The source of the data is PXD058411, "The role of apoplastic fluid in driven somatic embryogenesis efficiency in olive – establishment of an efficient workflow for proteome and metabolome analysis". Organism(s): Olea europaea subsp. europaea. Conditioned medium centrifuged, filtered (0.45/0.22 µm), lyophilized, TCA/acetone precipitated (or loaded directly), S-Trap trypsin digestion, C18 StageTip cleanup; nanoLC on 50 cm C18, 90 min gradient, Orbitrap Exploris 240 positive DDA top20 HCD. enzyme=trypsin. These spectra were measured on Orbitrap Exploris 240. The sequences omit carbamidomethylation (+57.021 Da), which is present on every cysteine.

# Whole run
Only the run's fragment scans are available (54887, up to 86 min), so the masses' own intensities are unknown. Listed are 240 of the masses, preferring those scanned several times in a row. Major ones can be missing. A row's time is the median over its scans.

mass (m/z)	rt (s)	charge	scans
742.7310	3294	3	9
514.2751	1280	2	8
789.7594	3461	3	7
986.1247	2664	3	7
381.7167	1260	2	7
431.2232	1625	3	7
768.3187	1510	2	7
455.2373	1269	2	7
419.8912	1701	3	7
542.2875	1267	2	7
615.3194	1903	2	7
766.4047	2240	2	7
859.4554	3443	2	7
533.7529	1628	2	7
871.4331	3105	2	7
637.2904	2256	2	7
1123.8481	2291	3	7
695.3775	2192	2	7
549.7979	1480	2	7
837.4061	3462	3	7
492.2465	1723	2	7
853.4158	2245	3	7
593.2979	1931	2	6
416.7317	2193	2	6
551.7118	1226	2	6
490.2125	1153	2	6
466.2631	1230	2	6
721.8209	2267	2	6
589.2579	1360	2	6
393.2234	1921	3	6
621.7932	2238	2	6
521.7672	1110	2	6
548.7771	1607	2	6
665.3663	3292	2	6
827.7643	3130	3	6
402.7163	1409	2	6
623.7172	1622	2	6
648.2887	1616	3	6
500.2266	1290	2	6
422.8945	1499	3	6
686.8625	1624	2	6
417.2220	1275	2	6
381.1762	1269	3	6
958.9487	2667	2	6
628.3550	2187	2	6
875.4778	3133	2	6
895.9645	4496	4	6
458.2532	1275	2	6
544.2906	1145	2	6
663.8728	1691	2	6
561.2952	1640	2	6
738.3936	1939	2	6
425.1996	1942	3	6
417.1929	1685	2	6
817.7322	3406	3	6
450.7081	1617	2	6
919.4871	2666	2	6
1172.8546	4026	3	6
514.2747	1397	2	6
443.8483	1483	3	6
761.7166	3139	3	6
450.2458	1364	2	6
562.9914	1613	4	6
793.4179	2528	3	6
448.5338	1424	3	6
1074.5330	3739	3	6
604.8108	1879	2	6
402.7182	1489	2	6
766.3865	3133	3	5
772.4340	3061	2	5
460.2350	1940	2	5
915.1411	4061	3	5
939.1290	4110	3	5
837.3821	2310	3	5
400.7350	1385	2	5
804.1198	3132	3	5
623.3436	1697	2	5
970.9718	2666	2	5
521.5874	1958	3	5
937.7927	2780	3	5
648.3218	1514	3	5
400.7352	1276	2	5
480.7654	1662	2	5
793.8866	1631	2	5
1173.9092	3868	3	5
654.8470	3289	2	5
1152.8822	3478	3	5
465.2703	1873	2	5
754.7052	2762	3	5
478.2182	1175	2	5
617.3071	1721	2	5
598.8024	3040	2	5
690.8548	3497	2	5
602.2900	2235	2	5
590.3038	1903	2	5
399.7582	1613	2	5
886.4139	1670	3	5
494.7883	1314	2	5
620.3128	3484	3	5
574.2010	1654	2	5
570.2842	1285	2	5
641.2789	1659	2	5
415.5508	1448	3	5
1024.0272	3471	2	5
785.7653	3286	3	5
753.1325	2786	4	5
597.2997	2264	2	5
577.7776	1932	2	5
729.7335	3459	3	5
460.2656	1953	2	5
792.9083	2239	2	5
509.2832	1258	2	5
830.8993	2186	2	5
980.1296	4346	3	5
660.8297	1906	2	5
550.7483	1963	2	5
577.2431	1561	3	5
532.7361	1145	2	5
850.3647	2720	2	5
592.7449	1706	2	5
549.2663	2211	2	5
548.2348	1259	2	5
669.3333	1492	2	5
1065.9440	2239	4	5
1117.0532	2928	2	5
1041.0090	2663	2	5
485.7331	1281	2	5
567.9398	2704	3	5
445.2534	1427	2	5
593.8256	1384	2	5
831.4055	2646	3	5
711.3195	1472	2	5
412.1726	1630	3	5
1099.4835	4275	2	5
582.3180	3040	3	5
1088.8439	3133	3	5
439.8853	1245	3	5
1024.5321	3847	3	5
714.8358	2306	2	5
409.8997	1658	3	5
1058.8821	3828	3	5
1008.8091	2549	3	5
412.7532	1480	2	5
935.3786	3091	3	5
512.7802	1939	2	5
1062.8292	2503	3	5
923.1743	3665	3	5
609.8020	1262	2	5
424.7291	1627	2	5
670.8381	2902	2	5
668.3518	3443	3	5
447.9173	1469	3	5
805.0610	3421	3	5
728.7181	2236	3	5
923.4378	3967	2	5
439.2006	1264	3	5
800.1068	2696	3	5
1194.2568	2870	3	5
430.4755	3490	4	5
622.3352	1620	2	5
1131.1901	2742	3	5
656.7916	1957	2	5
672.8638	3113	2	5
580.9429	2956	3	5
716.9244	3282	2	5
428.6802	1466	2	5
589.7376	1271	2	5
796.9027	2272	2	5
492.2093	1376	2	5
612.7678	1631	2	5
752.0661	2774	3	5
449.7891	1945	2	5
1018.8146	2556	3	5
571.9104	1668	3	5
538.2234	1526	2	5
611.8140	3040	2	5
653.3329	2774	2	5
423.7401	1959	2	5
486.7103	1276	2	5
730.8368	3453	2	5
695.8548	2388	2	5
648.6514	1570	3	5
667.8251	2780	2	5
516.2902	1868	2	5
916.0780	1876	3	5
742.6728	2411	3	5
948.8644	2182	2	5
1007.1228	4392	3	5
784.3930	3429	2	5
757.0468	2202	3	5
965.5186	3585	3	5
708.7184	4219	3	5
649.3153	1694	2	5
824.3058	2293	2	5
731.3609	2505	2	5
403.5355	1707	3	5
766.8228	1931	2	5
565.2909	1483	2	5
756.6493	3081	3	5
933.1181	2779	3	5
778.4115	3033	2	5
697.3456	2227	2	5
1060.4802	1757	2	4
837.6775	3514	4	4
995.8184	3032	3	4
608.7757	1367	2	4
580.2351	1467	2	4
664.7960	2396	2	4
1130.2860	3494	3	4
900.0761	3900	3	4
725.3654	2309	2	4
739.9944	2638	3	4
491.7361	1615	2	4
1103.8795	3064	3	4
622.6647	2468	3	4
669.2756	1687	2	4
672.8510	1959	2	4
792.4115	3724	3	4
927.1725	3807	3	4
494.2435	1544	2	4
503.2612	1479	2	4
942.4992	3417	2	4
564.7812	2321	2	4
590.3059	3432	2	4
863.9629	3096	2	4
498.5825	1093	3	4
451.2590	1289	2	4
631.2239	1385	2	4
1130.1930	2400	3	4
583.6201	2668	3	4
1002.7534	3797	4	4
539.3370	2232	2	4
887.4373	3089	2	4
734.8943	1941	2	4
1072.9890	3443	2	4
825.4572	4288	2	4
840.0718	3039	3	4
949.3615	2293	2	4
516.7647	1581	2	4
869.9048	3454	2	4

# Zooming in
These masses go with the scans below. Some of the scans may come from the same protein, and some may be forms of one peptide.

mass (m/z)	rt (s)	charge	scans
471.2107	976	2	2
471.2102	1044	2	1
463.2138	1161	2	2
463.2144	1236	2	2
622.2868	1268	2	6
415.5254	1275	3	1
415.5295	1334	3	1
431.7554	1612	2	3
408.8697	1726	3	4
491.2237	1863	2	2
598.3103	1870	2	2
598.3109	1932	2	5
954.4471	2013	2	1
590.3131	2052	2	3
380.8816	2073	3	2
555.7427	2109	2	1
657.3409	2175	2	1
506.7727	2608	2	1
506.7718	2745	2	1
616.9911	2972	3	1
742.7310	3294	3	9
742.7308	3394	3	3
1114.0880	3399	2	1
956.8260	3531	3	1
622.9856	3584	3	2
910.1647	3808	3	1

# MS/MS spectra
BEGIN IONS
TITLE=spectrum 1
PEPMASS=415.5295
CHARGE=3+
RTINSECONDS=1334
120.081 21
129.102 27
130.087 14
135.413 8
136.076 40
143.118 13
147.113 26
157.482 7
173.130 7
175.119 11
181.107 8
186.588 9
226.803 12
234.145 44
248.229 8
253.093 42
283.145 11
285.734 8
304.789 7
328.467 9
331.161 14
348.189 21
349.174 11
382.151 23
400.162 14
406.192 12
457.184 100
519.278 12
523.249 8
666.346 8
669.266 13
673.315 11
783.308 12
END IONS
Peptide: HDFGPDNLNSK as its M+1 isotope [99%]
From: Cytochrome b561 and DOMON domain-containing At3g25290-like (OLEA9_A029057, A0A8S0QED5)
Fragment ions: imm F = 120.081 | y1-18 = 129.102 | y1-17 = 130.087 | y1 = 147.113 | y2 = 234.145 | b2 = 253.093 | y3-17 = 331.161 | y3 = 348.189 | b3-18 = 382.151 | b3 = 400.162 | b4 = 457.184 | b6 = 669.266 | y6-17 = 673.315 | b7 = 783.308

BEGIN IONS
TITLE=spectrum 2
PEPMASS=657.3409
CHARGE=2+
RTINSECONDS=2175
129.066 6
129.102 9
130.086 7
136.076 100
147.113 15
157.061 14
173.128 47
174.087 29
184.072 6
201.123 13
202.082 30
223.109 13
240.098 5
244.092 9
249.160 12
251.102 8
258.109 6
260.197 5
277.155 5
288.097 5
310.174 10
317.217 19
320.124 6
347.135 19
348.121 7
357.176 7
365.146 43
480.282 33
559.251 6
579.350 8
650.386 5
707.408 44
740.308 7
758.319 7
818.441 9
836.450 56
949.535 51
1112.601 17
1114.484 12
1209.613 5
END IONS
Peptide: NSYLEGAVYGIK [99%]
From: Berberine bridge enzyme-like 8 (OLEA9_A058278, A0A8S0TRU7)
Fragment ions: int(GA) = 129.066 | y1-18 = 129.102 | y1-17 = 130.086 | imm Y = 136.076 | y1 = 147.113 | a2 = 174.087 | b2-18 = 184.072 | b2 = 202.082 | int(SY-28) = 223.109 | int(EGA-18) = 240.098 | int(YL-28) = 249.160 | int(SY) = 251.102 | int(EGA) = 258.109 | y2 = 260.197 | int(YL) = 277.155 | y3 = 317.217 | b3-18 = 347.135 | b3-17 = 348.121 | int(EGAV) = 357.176 | b3 = 365.146 | y4 = 480.282 | y5 = 579.350 | y6 = 650.386 | y7 = 707.408 | y8-18 = 818.441 | y8 = 836.450 | y9 = 949.535 | y10 = 1112.601

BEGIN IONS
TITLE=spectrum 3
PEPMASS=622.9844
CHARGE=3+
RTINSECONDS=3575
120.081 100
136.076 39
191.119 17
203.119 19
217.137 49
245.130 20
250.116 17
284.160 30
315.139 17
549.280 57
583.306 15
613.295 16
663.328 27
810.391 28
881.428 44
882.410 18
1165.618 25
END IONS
Peptide: MIELESVALAFNPYGGR [90%]
From: Berberine bridge enzyme-like 8 (OLEA9_A058278, A0A8S0TRU7)
Fragment ions: imm F = 120.081 | imm Y = 136.076 | a2 = 217.137 | b2 = 245.130 | y5 = 549.280 | y6 = 663.328 | y7 = 810.391 | y8 = 881.428

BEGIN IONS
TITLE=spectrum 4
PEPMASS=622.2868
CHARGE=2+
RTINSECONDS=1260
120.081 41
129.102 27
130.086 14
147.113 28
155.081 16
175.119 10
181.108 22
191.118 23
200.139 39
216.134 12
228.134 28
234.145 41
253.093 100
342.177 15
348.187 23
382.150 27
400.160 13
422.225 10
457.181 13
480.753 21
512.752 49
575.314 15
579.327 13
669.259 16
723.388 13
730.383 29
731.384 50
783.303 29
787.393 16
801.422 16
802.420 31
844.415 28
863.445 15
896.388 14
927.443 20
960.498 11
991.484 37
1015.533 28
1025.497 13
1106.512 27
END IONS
Peptide: HDFGPDNLNSK [99%]
From: Cytochrome b561 and DOMON domain-containing At3g25290-like (OLEA9_A029057, A0A8S0QED5)
Fragment ions: imm F = 120.081 | y1-18 = 129.102 | y1-17 = 130.086 | y1 = 147.113 | int(GP) = 155.081 | int(NL-28) = 200.139 | y2-18 = 216.134 | int(NL) = 228.134 | y2 = 234.145 | b2 = 253.093 | int(NLN) = 342.177 | y3 = 348.187 | b3-18 = 382.150 | b3 = 400.160 | b4 = 457.181 | y5 = 575.314 | b6 = 669.259 | b7 = 783.303 | y7 = 787.393 | y8 = 844.415 | b8 = 896.388 | y9 = 991.484 | y10 = 1106.512

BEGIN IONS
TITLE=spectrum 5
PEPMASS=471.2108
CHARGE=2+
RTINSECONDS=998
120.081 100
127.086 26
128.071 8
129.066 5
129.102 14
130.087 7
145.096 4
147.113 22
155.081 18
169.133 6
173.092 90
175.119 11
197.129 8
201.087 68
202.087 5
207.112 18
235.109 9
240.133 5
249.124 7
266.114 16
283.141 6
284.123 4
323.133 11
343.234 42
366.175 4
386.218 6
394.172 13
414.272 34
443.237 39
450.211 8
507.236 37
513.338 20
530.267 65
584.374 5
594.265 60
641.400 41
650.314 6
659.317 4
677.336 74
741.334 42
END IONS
Peptide: AEFSGGAM(ox)R [99%]
From: Cytochrome b561 and DOMON domain-containing At3g25290-like (OLEA9_A029057, A0A8S0QED5)
Fragment ions: imm F = 120.081 | int(GA) = 129.066 | a2 = 173.092 | y1 = 175.119 | b2 = 201.087 | int(FS-28) = 207.112 | int(FS) = 235.109 | y5-64 = 443.237 | y4 = 450.211 | y5 = 507.236 | y6-64 = 530.267 | y6 = 594.265 | y7-64 = 677.336 | y7 = 741.334

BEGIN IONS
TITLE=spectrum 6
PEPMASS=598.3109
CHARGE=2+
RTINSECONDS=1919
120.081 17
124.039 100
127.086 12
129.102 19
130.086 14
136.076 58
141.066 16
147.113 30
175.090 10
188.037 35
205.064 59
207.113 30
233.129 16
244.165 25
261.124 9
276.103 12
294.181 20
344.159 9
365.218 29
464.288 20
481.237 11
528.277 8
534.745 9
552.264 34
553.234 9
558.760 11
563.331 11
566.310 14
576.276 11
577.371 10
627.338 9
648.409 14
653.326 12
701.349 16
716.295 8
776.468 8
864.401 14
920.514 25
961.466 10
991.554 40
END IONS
Peptide: GM(ox)AGSQALVAFK [99%]
From: Cytochrome b561 and DOMON domain-containing At3g25290-like (OLEA9_A029057, A0A8S0QED5)
Fragment ions: imm F = 120.081 | y1-18 = 129.102 | y1-17 = 130.086 | b2-64 = 141.066 | y1 = 147.113 | b2 = 205.064 | b3 = 276.103 | y2 = 294.181 | int(AGSQ) = 344.159 | y3 = 365.218 | y4 = 464.288 | parent-64^2 = 566.310 | y5 = 577.371 | y6 = 648.409 | y7 = 776.468 | y9 = 920.514 | y10 = 991.554

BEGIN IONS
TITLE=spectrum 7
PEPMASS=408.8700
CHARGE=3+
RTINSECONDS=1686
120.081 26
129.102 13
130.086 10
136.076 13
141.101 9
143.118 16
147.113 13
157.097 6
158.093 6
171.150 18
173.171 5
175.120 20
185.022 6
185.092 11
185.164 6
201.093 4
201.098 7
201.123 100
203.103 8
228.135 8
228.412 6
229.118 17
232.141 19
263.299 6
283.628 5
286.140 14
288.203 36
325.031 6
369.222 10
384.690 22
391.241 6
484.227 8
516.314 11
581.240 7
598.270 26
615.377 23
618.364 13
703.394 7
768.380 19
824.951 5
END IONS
Peptide: DLDLGINHN(deam)GR [98%]
From: Berberine bridge enzyme-like 8 (OLEA9_A058278, A0A8S0TRU7)
Fragment ions: y1-17 = 158.093 | y1 = 175.120 | a2 = 201.123 | int(IN) = 228.135 | b2 = 229.118 | y2 = 232.141 | int(DLG) = 286.140 | y7^2 = 384.690 | y4 = 484.227 | y5-17 = 581.240 | y5 = 598.270 | y7 = 768.380

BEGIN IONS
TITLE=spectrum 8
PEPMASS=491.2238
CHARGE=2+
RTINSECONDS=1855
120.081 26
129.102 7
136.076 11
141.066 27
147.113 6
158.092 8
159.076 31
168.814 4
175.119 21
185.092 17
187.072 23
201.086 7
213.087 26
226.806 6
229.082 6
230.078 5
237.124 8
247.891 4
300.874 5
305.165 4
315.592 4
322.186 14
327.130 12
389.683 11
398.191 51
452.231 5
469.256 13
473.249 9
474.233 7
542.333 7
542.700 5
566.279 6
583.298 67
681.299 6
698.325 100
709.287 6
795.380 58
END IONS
Peptide: ADPDNFFR [99%]
From: Berberine bridge enzyme-like 8 (OLEA9_A058278, A0A8S0TRU7)
Fragment ions: imm F = 120.081 | y1-17 = 158.092 | a2 = 159.076 | y1 = 175.119 | int(DP-28) = 185.092 | b2 = 187.072 | int(DP) = 213.087 | int(DN) = 230.078 | y2-17 = 305.165 | y2 = 322.186 | int(PDN) = 327.130 | y6-17^2 = 389.683 | y6^2 = 398.191 | y3-17 = 452.231 | y3 = 469.256 | y4-17 = 566.279 | y4 = 583.298 | y5-17 = 681.299 | y5 = 698.325 | y6 = 795.380

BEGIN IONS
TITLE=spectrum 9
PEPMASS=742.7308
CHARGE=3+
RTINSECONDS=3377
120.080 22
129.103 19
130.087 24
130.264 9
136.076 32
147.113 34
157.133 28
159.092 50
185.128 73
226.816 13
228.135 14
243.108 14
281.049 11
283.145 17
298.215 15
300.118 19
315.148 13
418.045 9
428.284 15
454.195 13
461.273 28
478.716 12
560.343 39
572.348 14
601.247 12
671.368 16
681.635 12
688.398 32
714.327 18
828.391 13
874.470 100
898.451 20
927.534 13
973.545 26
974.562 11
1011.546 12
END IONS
Peptide: LALPSDATELNQVWQVGSAVK [99%]
From: Cytochrome b561 and DOMON domain-containing At3g25290-like (OLEA9_A029057, A0A8S0QED5)
Fragment ions: y1-18 = 129.103 | y1-17 = 130.087 | y1 = 147.113 | a2 = 157.133 | imm W = 159.092 | b2 = 185.128 | int(LN) = 228.135 | int(NQ) = 243.108 | b3 = 298.215 | int(PSD) = 300.118 | int(WQ) = 315.148 | y5 = 461.273 | y6 = 560.343 | int(PSDATE) = 601.247 | y7-17 = 671.368 | y7 = 688.398 | y8 = 874.470 | b9 = 898.451 | y9 = 973.545 | b10 = 1011.546

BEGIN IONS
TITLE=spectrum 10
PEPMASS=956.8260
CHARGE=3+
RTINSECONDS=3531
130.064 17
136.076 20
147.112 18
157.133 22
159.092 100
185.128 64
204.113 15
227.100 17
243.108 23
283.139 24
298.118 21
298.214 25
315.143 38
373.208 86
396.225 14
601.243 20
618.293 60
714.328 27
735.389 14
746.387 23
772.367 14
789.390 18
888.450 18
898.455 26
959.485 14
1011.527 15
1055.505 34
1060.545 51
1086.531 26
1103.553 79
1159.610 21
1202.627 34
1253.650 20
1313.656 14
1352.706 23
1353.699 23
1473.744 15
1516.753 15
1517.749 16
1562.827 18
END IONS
Compared with scan 9, this peptide measures about 642.29 Da heavier. Recurring here: that scan's b2, b3, b9, b10 and y1. Moved by the same mass: scan 9's y5 to 1103.553 (y11 here), y6 to 1202.627 (y12 here), y8 to 1516.753 (y14 here).
Peptide: LALPSDATELNQVWQVGSAVK(carb)GGMPEK [90%]
From: Cytochrome b561 and DOMON domain-containing At3g25290-like (OLEA9_A029057, A0A8S0QED5)
Fragment ions: y1 = 147.112 | a2 = 157.133 | imm W = 159.092 | b2 = 185.128 | int(NQ) = 243.108 | b3 = 298.214 | int(WQ) = 315.143 | y3 = 373.208 | int(PSDATE) = 601.243 | y6 = 618.293 | y7-17 = 772.367 | y7 = 789.390 | y8 = 888.450 | b9 = 898.455 | y9 = 959.485 | b10 = 1011.527 | y11-17 = 1086.531 | y11 = 1103.553 | y12 = 1202.627 | b12 = 1253.650 | y13-17 = 1313.656 | b13 = 1352.706 | b13+i = 1353.699 | y14 = 1516.753 | y14+i = 1517.749

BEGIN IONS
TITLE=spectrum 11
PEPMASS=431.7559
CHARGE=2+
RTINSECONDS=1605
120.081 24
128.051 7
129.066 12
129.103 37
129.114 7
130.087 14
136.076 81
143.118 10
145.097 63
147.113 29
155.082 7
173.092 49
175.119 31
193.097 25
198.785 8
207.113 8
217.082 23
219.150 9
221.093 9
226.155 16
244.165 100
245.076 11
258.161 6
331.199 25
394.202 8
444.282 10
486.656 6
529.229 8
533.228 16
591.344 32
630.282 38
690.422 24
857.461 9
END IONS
Peptide: TAVFLSPK [99%]
From: Uncharacterized protein LOC111366462 isoform X1 (OLEA9_A010396, A0A8S0PBJ4)
Fragment ions: imm F = 120.081 | y1-18 = 129.103 | y1-17 = 130.087 | a2 = 145.097 | y1 = 147.113 | b2-18 = 155.082 | b2 = 173.092 | y2-18 = 226.155 | y2 = 244.165 | y3 = 331.199 | y4 = 444.282 | y5 = 591.344 | y6 = 690.422

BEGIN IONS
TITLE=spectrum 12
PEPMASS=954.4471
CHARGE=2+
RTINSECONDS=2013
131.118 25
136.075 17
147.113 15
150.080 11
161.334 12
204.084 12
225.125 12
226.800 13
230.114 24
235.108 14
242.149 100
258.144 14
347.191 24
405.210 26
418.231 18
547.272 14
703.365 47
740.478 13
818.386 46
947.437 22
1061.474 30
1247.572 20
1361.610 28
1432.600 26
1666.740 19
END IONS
Peptide: IQYAANWNEN(deam)GVEAAEK [99%]
From: Berberine bridge enzyme-like 8 (OLEA9_A058278, A0A8S0TRU7)
Fragment ions: imm Y = 136.075 | y1 = 147.113 | b2-17 = 225.125 | int(YA) = 235.108 | b2 = 242.149 | y2-18 = 258.144 | y3 = 347.191 | b3 = 405.210 | y4 = 418.231 | y5 = 547.272 | y7 = 703.365 | y8 = 818.386 | y9 = 947.437 | y10 = 1061.474 | y11 = 1247.572 | b12 = 1361.610 | y15 = 1666.740

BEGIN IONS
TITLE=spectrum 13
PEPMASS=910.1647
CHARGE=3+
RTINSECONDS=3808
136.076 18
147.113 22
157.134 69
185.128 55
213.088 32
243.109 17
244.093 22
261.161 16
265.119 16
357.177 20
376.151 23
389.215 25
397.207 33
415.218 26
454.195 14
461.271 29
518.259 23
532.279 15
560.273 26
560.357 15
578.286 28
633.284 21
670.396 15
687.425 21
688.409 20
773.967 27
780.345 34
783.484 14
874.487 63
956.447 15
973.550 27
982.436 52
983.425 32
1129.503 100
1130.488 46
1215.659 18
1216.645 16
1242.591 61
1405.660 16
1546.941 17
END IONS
Peptide: IFAK(carb)LALPSDATELNQVWQVGSAVK [40%]
From: Cytochrome b561 and DOMON domain-containing At3g25290-like (OLEA9_A029057, A0A8S0QED5), if the peptide is right
Fragment ions: y1 = 147.113 | b2 = 261.161 | int(ELN) = 357.177 | int(ATEL) = 415.218 | y5 = 461.271 | b6-17 = 670.396 | b6 = 687.425 | y7 = 688.409 | b7-17 = 783.484 | y8 = 874.487 | y9 = 973.550 | y11 = 1215.659

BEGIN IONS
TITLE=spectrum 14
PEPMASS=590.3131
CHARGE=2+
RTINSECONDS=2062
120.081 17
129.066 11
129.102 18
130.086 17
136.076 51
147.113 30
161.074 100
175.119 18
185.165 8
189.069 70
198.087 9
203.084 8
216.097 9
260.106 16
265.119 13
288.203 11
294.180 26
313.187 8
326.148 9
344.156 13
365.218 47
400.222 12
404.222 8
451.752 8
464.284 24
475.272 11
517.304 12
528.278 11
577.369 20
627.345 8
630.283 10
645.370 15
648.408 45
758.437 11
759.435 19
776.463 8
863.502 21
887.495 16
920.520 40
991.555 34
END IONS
Compared with scan 6, this peptide measures about 16.00 Da lighter. The peaks in common include that scan's y2, y3, y4, y5, y6, y7, y9 and y10. Shifted by that mass: that scan's b2 to 189.069, b3 to 260.106.
Peptide: GMAGSQALVAFK [99%]
From: Cytochrome b561 and DOMON domain-containing At3g25290-like (OLEA9_A029057, A0A8S0QED5)
Fragment ions: imm F = 120.081 | int(AG) = 129.066 | y1-18 = 129.102 | y1-17 = 130.086 | y1 = 147.113 | a2 = 161.074 | b2 = 189.069 | int(SQ-18) = 198.087 | int(MA) = 203.084 | int(SQ) = 216.097 | b3 = 260.106 | y2 = 294.180 | int(QAL) = 313.187 | int(AGSQ) = 344.156 | y3 = 365.218 | int(SQAL) = 400.222 | y4 = 464.284 | y5 = 577.369 | y6 = 648.408 | y7-17 = 759.435 | y7 = 776.463 | y8 = 863.502 | y9 = 920.520 | y10 = 991.555

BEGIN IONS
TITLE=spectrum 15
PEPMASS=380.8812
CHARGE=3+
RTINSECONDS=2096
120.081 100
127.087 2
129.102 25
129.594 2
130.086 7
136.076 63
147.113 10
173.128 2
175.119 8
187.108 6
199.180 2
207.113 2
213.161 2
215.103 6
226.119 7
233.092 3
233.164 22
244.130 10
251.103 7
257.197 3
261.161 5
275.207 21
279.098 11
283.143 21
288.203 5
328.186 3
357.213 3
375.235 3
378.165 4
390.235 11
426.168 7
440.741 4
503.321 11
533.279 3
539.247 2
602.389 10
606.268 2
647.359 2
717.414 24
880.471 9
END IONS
Peptide: LFYDVLDKK [99%]
From: Cytochrome b561 and DOMON domain-containing At3g25290-like (OLEA9_A029057, A0A8S0QED5)
Fragment ions: imm F = 120.081 | y1-18 = 129.102 | y2-17^2 = 129.594 | y1-17 = 130.086 | imm Y = 136.076 | y1 = 147.113 | y3-17^2 = 187.108 | int(VL) = 213.161 | int(DV) = 215.103 | a2 = 233.164 | int(DK) = 244.130 | int(YD-28) = 251.103 | y2-18 = 257.197 | b2 = 261.161 | y2 = 275.207 | int(YD) = 279.098 | int(DVL) = 328.186 | int(LDK) = 357.213 | int(YDV) = 378.165 | y3 = 390.235 | int(FYD) = 426.168 | y7^2 = 440.741 | y4 = 503.321 | b4 = 539.247 | y5 = 602.389 | y6 = 717.414 | y7 = 880.471

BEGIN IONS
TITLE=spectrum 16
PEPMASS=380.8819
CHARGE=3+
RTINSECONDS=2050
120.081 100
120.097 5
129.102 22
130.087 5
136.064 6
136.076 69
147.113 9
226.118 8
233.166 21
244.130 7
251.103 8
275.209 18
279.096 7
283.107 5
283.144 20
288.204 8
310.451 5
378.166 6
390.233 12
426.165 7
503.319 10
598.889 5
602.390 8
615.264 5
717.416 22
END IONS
The same precursor as scan 15. Recurring here: scan 15's y1, y2, y3, y4, y5 and y6.
Peptide: LFYDVLDKK [99%]
From: Cytochrome b561 and DOMON domain-containing At3g25290-like (OLEA9_A029057, A0A8S0QED5)
Fragment ions: imm F = 120.081 | y1-18 = 129.102 | y1-17 = 130.087 | imm Y = 136.076 | y1 = 147.113 | a2 = 233.166 | int(DK) = 244.130 | int(YD-28) = 251.103 | y2 = 275.209 | int(YD) = 279.096 | int(YDV) = 378.166 | y3 = 390.233 | int(FYD) = 426.165 | y4 = 503.319 | y5 = 602.390 | y6 = 717.416

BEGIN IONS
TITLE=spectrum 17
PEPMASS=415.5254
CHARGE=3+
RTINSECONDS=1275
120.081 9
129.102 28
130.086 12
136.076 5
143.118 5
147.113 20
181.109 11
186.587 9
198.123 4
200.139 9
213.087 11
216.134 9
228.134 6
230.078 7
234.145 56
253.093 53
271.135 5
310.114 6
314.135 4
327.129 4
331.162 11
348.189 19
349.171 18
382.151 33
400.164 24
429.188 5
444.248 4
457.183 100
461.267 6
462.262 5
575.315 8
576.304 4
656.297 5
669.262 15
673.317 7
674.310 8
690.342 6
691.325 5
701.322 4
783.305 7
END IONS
Compared with scan 4, this peptide measures about 1.00 Da heavier. Recurring here: scan 4's b2, b3, b4, b6, b7, y1 and y2. Shifted by that mass: that scan's y5 to 576.304.
Peptide: HDFGPDNLN(deam)SK [70%]; alternatively HDFGPDNLNSK as its M+1 isotope [25%]
From: Cytochrome b561 and DOMON domain-containing At3g25290-like (OLEA9_A029057, A0A8S0QED5)
Fragment ions, taking the likeliest candidate: imm F = 120.081 | y1-18 = 129.102 | y1-17 = 130.086 | y1 = 147.113 | int(NL-28) = 200.139 | int(PD) = 213.087 | y2-18 = 216.134 | int(NL) = 228.134 | int(DN) = 230.078 | y2 = 234.145 | b2 = 253.093 | int(PDN) = 327.129 | y3-18 = 331.162 | y3 = 349.171 | b3-18 = 382.151 | b3 = 400.164 | a4 = 429.188 | y4-18 = 444.248 | b4 = 457.183 | y5 = 576.304 | b6 = 669.262 | y6-18 = 673.317 | y6 = 691.325 | b7 = 783.305

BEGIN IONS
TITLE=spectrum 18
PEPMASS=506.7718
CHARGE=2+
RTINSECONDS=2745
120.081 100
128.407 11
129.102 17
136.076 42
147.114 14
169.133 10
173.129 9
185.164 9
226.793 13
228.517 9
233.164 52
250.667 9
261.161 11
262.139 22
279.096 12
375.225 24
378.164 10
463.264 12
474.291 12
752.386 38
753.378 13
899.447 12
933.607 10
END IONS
Compared with scan 15, this peptide measures about 128.09 Da lighter. Shared peaks include scan 15's b2 and y1. Shifted by that mass: scan 15's y3 to 262.139 (y2 here), y4 to 375.225 (y3 here), y5 to 474.291 (y4 here), y7 to 752.386 (y6 here).
Peptide: LFYDVLDK [99%]
From: Cytochrome b561 and DOMON domain-containing At3g25290-like (OLEA9_A029057, A0A8S0QED5)
Fragment ions: imm F = 120.081 | y1-18 = 129.102 | imm Y = 136.076 | y1 = 147.114 | a2 = 233.164 | b2 = 261.161 | y2 = 262.139 | int(YD) = 279.096 | y3 = 375.225 | y4 = 474.291 | y6 = 752.386 | y7 = 899.447

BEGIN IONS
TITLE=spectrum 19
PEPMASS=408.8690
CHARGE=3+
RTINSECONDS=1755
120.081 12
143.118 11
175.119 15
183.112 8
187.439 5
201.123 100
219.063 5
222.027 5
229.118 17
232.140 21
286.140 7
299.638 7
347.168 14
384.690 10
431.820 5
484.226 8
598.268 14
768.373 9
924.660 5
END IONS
Same precursor as scan 7. The peaks in common include scan 7's b2, y1, y2, y4, y5, y7 and y7^2.
Peptide: DLDLGINHN(deam)GR [99%]
From: Berberine bridge enzyme-like 8 (OLEA9_A058278, A0A8S0TRU7)
Fragment ions: y1 = 175.119 | a2 = 201.123 | b2 = 229.118 | y2 = 232.140 | int(DLG) = 286.140 | y5^2 = 299.638 | y3 = 347.168 | y7^2 = 384.690 | y4 = 484.226 | y5 = 598.268 | y7 = 768.373

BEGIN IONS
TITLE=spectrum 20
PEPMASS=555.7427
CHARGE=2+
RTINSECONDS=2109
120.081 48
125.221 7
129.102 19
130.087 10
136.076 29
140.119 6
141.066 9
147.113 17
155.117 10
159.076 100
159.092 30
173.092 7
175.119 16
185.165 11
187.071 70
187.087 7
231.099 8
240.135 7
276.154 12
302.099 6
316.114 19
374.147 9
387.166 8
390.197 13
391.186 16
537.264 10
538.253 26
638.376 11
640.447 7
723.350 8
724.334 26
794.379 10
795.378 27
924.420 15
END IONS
Peptide: no confident match

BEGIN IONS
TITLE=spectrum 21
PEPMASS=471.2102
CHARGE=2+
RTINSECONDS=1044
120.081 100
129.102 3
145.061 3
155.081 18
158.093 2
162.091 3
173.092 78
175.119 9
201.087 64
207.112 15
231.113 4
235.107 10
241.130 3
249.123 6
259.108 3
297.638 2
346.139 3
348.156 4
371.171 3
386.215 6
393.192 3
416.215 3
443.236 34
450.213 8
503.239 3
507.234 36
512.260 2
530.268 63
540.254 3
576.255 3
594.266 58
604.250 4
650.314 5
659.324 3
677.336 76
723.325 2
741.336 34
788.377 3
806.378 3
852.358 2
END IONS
Same precursor as scan 5. Recurring here: that scan's b2, y1, y4, y5, y6 and y7.
Peptide: AEFSGGAM(ox)R [99%]
From: Cytochrome b561 and DOMON domain-containing At3g25290-like (OLEA9_A029057, A0A8S0QED5)
Fragment ions: imm F = 120.081 | int(SG) = 145.061 | y1-17 = 158.093 | a2 = 173.092 | y1 = 175.119 | b2 = 201.087 | int(FS-28) = 207.112 | int(FS) = 235.107 | y6^2 = 297.638 | b3 = 348.156 | y7^2 = 371.171 | y4-64 = 386.215 | y3 = 393.192 | y5-64 = 443.236 | y4 = 450.213 | y5 = 507.234 | y6-64 = 530.268 | y6-18 = 576.255 | y6 = 594.266 | y7-64 = 677.336 | y7-18 = 723.325 | y7 = 741.336 | y8-64 = 806.378

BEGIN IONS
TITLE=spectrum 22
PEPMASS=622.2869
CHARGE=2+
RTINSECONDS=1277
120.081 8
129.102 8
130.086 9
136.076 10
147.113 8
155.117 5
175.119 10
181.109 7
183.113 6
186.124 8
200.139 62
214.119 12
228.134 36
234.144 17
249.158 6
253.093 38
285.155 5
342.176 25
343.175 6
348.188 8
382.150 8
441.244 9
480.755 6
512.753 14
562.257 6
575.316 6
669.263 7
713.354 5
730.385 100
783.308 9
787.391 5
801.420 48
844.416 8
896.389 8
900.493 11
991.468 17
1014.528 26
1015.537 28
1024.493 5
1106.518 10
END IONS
Same precursor as scan 4 and at about the same time. The peaks in common include that scan's b8, y1, y2, y3, y5, y7, y8 and y10.
Peptide: HDFGPDNLNSK [99%]
From: Cytochrome b561 and DOMON domain-containing At3g25290-like (OLEA9_A029057, A0A8S0QED5)
Fragment ions: imm F = 120.081 | y1-18 = 129.102 | y1-17 = 130.086 | y1 = 147.113 | y2 = 234.144 | b2 = 253.093 | int(NLN) = 342.176 | y3 = 348.188 | b3-18 = 382.150 | y5 = 575.316 | b6 = 669.263 | b7 = 783.308 | y7 = 787.391 | y8 = 844.416 | b8 = 896.389 | y10 = 1106.518

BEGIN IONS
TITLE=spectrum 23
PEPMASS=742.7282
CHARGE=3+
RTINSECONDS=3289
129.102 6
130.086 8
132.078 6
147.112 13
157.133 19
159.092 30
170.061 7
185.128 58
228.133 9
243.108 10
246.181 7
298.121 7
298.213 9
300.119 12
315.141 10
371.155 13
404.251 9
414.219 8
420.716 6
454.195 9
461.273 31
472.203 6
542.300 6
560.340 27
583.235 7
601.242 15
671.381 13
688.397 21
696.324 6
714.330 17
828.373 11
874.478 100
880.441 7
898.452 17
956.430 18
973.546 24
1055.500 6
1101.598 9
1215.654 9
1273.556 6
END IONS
Same precursor as scan 9. Shared peaks include scan 9's b3, b9, y1, y5, y6, y7, y8 and y9.
Peptide: LALPSDATELNQVWQVGSAVK [99%]
From: Cytochrome b561 and DOMON domain-containing At3g25290-like (OLEA9_A029057, A0A8S0QED5)
Fragment ions: y1-18 = 129.102 | y1-17 = 130.086 | y1 = 147.112 | a2 = 157.133 | imm W = 159.092 | b2 = 185.128 | int(LN) = 228.133 | int(NQ) = 243.108 | y2 = 246.181 | b3 = 298.213 | int(PSD) = 300.119 | int(PSDA) = 371.155 | y4 = 404.251 | y5 = 461.273 | int(PSDAT) = 472.203 | y10-18^2 = 542.300 | y6 = 560.340 | y7 = 688.397 | y8 = 874.478 | b9-18 = 880.441 | b9 = 898.452 | y9 = 973.546 | y10 = 1101.598 | y11 = 1215.654

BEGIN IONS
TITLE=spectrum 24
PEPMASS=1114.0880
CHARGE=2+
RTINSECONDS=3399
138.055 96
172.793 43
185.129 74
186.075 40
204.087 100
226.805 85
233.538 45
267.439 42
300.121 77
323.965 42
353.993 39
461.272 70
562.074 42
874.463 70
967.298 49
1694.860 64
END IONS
Peptide: LALPSDATELN(deam)QVWQVGSAVK [35%]; alternatively LALPSDATELNQVWQVGSAVK as its M+1 isotope [20%]; alternatively LALPSDATELNQ(deam)VWQVGSAVK [5%]
From: Cytochrome b561 and DOMON domain-containing At3g25290-like (OLEA9_A029057, A0A8S0QED5), if the peptide is right
Fragment ions, taking the likeliest candidate: b2 = 185.129 | int(PSD) = 300.121 | y5 = 461.272 | y8 = 874.463

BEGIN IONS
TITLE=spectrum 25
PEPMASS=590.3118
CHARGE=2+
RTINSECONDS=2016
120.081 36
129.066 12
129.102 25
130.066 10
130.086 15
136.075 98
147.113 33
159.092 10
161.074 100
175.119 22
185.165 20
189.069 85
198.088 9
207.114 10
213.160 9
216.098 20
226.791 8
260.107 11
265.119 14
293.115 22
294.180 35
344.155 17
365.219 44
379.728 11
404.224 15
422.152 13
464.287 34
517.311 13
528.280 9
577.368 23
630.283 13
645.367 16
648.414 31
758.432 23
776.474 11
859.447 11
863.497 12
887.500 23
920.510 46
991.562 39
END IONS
Same precursor as scan 14. Shared peaks include that scan's y3, y4, y5, y6, y7, y8, y9 and y10.
Peptide: GMAGSQALVAFK [99%]
From: Cytochrome b561 and DOMON domain-containing At3g25290-like (OLEA9_A029057, A0A8S0QED5)
Fragment ions: imm F = 120.081 | int(AG) = 129.066 | y1-18 = 129.102 | y1-17 = 130.086 | y1 = 147.113 | a2 = 161.074 | int(LV-28) = 185.165 | b2 = 189.069 | int(SQ-18) = 198.088 | int(LV) = 213.160 | int(SQ) = 216.098 | b3 = 260.107 | y2 = 294.180 | int(AGSQ) = 344.155 | y3 = 365.219 | y4 = 464.287 | y5 = 577.368 | y6 = 648.414 | y7 = 776.474 | y8 = 863.497 | y9 = 920.510 | y10 = 991.562

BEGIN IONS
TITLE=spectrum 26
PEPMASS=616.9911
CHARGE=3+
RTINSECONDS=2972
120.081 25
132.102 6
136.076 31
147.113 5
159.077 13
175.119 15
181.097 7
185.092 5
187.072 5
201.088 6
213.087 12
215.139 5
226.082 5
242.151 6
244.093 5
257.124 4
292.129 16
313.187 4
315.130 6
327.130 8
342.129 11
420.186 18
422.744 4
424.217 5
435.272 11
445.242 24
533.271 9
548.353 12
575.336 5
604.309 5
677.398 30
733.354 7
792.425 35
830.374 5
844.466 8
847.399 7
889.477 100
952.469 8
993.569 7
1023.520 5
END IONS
Peptide: YQQIAENLPDEIFIR [99%]
From: Berberine bridge enzyme-like 8 (OLEA9_A058278, A0A8S0TRU7)
Fragment ions: imm F = 120.081 | imm Y = 136.076 | y1 = 175.119 | int(PD-28) = 185.092 | int(AE) = 201.088 | int(PD) = 213.087 | int(EN-18) = 226.082 | int(QI) = 242.151 | int(EN) = 244.093 | int(QQ) = 257.124 | b2 = 292.129 | int(QIA) = 313.187 | int(AEN) = 315.130 | int(PDE) = 342.129 | b3 = 420.186 | y3 = 435.272 | y7^2 = 445.242 | b4 = 533.271 | y4 = 548.353 | b5 = 604.309 | y5 = 677.398 | b6 = 733.354 | y6 = 792.425 | b7-17 = 830.374 | b7 = 847.399 | y7 = 889.477

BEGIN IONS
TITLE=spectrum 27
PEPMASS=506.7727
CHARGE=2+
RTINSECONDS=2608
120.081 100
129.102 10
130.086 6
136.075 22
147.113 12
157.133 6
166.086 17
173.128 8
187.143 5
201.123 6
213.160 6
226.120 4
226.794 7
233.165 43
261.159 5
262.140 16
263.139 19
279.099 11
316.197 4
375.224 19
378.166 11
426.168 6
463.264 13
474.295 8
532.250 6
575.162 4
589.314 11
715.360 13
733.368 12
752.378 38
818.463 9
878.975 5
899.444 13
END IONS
The same precursor as scan 18, but 2 min earlier. Shared peaks include scan 18's b2, y1, y2, y3, y4, y6 and y7.
Peptide: LFYDVLDK [99%]
From: Cytochrome b561 and DOMON domain-containing At3g25290-like (OLEA9_A029057, A0A8S0QED5)
Fragment ions: imm F = 120.081 | y1-18 = 129.102 | y1-17 = 130.086 | imm Y = 136.075 | y1 = 147.113 | int(VL) = 213.160 | a2 = 233.165 | b2 = 261.159 | y2 = 262.140 | int(YD) = 279.099 | y3 = 375.224 | int(YDV) = 378.166 | int(FYD) = 426.168 | y4 = 474.295 | y5 = 589.314 | y6 = 752.378 | y7 = 899.444

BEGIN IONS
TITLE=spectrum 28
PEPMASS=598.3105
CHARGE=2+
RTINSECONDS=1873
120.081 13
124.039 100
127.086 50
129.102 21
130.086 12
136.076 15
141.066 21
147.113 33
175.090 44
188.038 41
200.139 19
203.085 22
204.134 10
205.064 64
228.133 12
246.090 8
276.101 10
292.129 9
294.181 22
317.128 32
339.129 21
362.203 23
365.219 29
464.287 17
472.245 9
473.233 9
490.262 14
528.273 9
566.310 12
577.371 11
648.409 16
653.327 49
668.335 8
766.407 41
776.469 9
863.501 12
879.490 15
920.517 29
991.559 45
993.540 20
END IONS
Same precursor as scan 6. Shared peaks include scan 6's y2, y3, y4, y5, y6, y7, y9 and y10.
Peptide: GM(ox)AGSQALVAFK [99%]
From: Cytochrome b561 and DOMON domain-containing At3g25290-like (OLEA9_A029057, A0A8S0QED5)
Fragment ions: imm F = 120.081 | y1-18 = 129.102 | y1-17 = 130.086 | b2-64 = 141.066 | y1 = 147.113 | b2 = 205.064 | b3 = 276.101 | y2 = 294.181 | y3 = 365.219 | y4 = 464.287 | parent-64^2 = 566.310 | y5 = 577.371 | y6 = 648.409 | b8-64 = 668.335 | y7 = 776.469 | y8 = 863.501 | y9 = 920.517 | y10 = 991.559

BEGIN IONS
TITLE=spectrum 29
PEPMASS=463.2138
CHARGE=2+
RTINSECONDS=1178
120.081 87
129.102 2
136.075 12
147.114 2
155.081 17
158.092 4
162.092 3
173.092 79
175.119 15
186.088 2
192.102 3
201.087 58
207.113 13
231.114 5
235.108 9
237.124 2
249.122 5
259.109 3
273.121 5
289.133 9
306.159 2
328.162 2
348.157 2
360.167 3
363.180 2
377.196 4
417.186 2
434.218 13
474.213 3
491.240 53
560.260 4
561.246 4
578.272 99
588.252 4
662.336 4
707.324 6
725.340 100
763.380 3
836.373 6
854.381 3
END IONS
Relative to scan 21, the neutral mass is about 15.99 Da lighter. Shared peaks include scan 21's b2, b3 and y1. Moved by the same mass: that scan's y3 to 377.196, y4 to 434.218, y5 to 491.240, y6 to 578.272, y7 to 725.340.
Peptide: AEFSGGAMR [99%]
From: Cytochrome b561 and DOMON domain-containing At3g25290-like (OLEA9_A029057, A0A8S0QED5)
Fragment ions: imm F = 120.081 | y1-17 = 158.092 | a2 = 173.092 | y1 = 175.119 | int(GGA) = 186.088 | b2 = 201.087 | int(FS-28) = 207.113 | int(FS) = 235.108 | int(SGGA) = 273.121 | y2-17 = 289.133 | y2 = 306.159 | b3 = 348.157 | y3-17 = 360.167 | y3 = 377.196 | y4 = 434.218 | y5-17 = 474.213 | y5 = 491.240 | y6-18 = 560.260 | y6-17 = 561.246 | y6 = 578.272 | y7-18 = 707.324 | y7 = 725.340 | y8-18 = 836.373 | y8 = 854.381

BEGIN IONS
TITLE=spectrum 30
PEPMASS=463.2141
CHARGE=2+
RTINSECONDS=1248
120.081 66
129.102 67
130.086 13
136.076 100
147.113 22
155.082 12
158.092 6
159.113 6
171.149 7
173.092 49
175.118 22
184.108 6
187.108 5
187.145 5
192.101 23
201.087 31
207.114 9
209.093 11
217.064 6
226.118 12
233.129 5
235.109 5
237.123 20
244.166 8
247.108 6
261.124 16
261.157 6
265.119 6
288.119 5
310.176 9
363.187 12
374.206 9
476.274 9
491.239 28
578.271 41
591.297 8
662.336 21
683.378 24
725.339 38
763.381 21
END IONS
The same precursor as scan 29. Shared peaks include that scan's b2, y1, y5, y6 and y7.
Peptide: AEFSGGAMR [98%]
From: Cytochrome b561 and DOMON domain-containing At3g25290-like (OLEA9_A029057, A0A8S0QED5)
Fragment ions: imm F = 120.081 | y1-17 = 158.092 | a2 = 173.092 | y1 = 175.118 | b2 = 201.087 | y5 = 491.239 | y6 = 578.271 | y7 = 725.339

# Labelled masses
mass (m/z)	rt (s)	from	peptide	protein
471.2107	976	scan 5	AEFSGGAM(ox)R	Cytochrome b561 and DOMON domain-containing At3g25290-like (A0A8S0QED5)
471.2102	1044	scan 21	AEFSGGAM(ox)R	Cytochrome b561 and DOMON domain-containing At3g25290-like (A0A8S0QED5)
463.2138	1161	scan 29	AEFSGGAMR	Cytochrome b561 and DOMON domain-containing At3g25290-like (A0A8S0QED5)
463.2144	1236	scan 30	AEFSGGAMR	Cytochrome b561 and DOMON domain-containing At3g25290-like (A0A8S0QED5)
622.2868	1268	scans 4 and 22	HDFGPDNLNSK	Cytochrome b561 and DOMON domain-containing At3g25290-like (A0A8S0QED5)
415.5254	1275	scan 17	HDFGPDNLN(deam)SK (uncertain)	Cytochrome b561 and DOMON domain-containing At3g25290-like (A0A8S0QED5)
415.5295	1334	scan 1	HDFGPDNLNSK as its M+1 isotope	Cytochrome b561 and DOMON domain-containing At3g25290-like (A0A8S0QED5)
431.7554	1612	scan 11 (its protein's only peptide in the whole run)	TAVFLSPK	Uncharacterized protein LOC111366462 isoform X1 (A0A8S0PBJ4) (rests on one peptide)
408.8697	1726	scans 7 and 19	DLDLGINHN(deam)GR	Berberine bridge enzyme-like 8 (A0A8S0TRU7)
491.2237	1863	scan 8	ADPDNFFR	Berberine bridge enzyme-like 8 (A0A8S0TRU7)
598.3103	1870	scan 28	GM(ox)AGSQALVAFK	Cytochrome b561 and DOMON domain-containing At3g25290-like (A0A8S0QED5)
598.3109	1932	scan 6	GM(ox)AGSQALVAFK	Cytochrome b561 and DOMON domain-containing At3g25290-like (A0A8S0QED5)
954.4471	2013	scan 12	IQYAANWNEN(deam)GVEAAEK	Berberine bridge enzyme-like 8 (A0A8S0TRU7)
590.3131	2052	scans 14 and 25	GMAGSQALVAFK	Cytochrome b561 and DOMON domain-containing At3g25290-like (A0A8S0QED5)
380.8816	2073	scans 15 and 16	LFYDVLDKK	Cytochrome b561 and DOMON domain-containing At3g25290-like (A0A8S0QED5)
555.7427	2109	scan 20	unknown	-
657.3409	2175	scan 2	NSYLEGAVYGIK	Berberine bridge enzyme-like 8 (A0A8S0TRU7)
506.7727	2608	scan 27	LFYDVLDK	Cytochrome b561 and DOMON domain-containing At3g25290-like (A0A8S0QED5)
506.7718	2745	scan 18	LFYDVLDK	Cytochrome b561 and DOMON domain-containing At3g25290-like (A0A8S0QED5)
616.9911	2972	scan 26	YQQIAENLPDEIFIR	Berberine bridge enzyme-like 8 (A0A8S0TRU7)
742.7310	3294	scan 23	LALPSDATELNQVWQVGSAVK	Cytochrome b561 and DOMON domain-containing At3g25290-like (A0A8S0QED5)
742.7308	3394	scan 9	LALPSDATELNQVWQVGSAVK	Cytochrome b561 and DOMON domain-containing At3g25290-like (A0A8S0QED5)
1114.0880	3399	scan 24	LALPSDATELN(deam)QVWQVGSAVK (only a guess)	Cytochrome b561 and DOMON domain-containing At3g25290-like (A0A8S0QED5), if the peptide is right
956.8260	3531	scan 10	LALPSDATELNQVWQVGSAVK(carb)GGMPEK	Cytochrome b561 and DOMON domain-containing At3g25290-like (A0A8S0QED5)
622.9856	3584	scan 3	MIELESVALAFNPYGGR	Berberine bridge enzyme-like 8 (A0A8S0TRU7)
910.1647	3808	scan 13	IFAK(carb)LALPSDATELNQVWQVGSAVK (only a guess)	Cytochrome b561 and DOMON domain-containing At3g25290-like (A0A8S0QED5), if the peptide is right

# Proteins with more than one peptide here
- Scans 1, 4, 5, 6, 9, 10, 14, 15, 16, 17, 18, 21, 22, 23, 25, 27, 28, 29 and 30: 7 peptides of Cytochrome b561 and DOMON domain-containing At3g25290-like (OLEA9_A029057, A0A8S0QED5). These scans cover residues 151-162, 186-203 and 208-245 of its 307 residues. Scans 13 and 24 may belong here too.
- Scans 2, 3, 7, 8, 12, 19 and 26: 6 peptides of Berberine bridge enzyme-like 8 (OLEA9_A058278, A0A8S0TRU7). These scans cover residues 270-284, 392-408, 429-445, 474-496 and 512-519 of its 532 residues.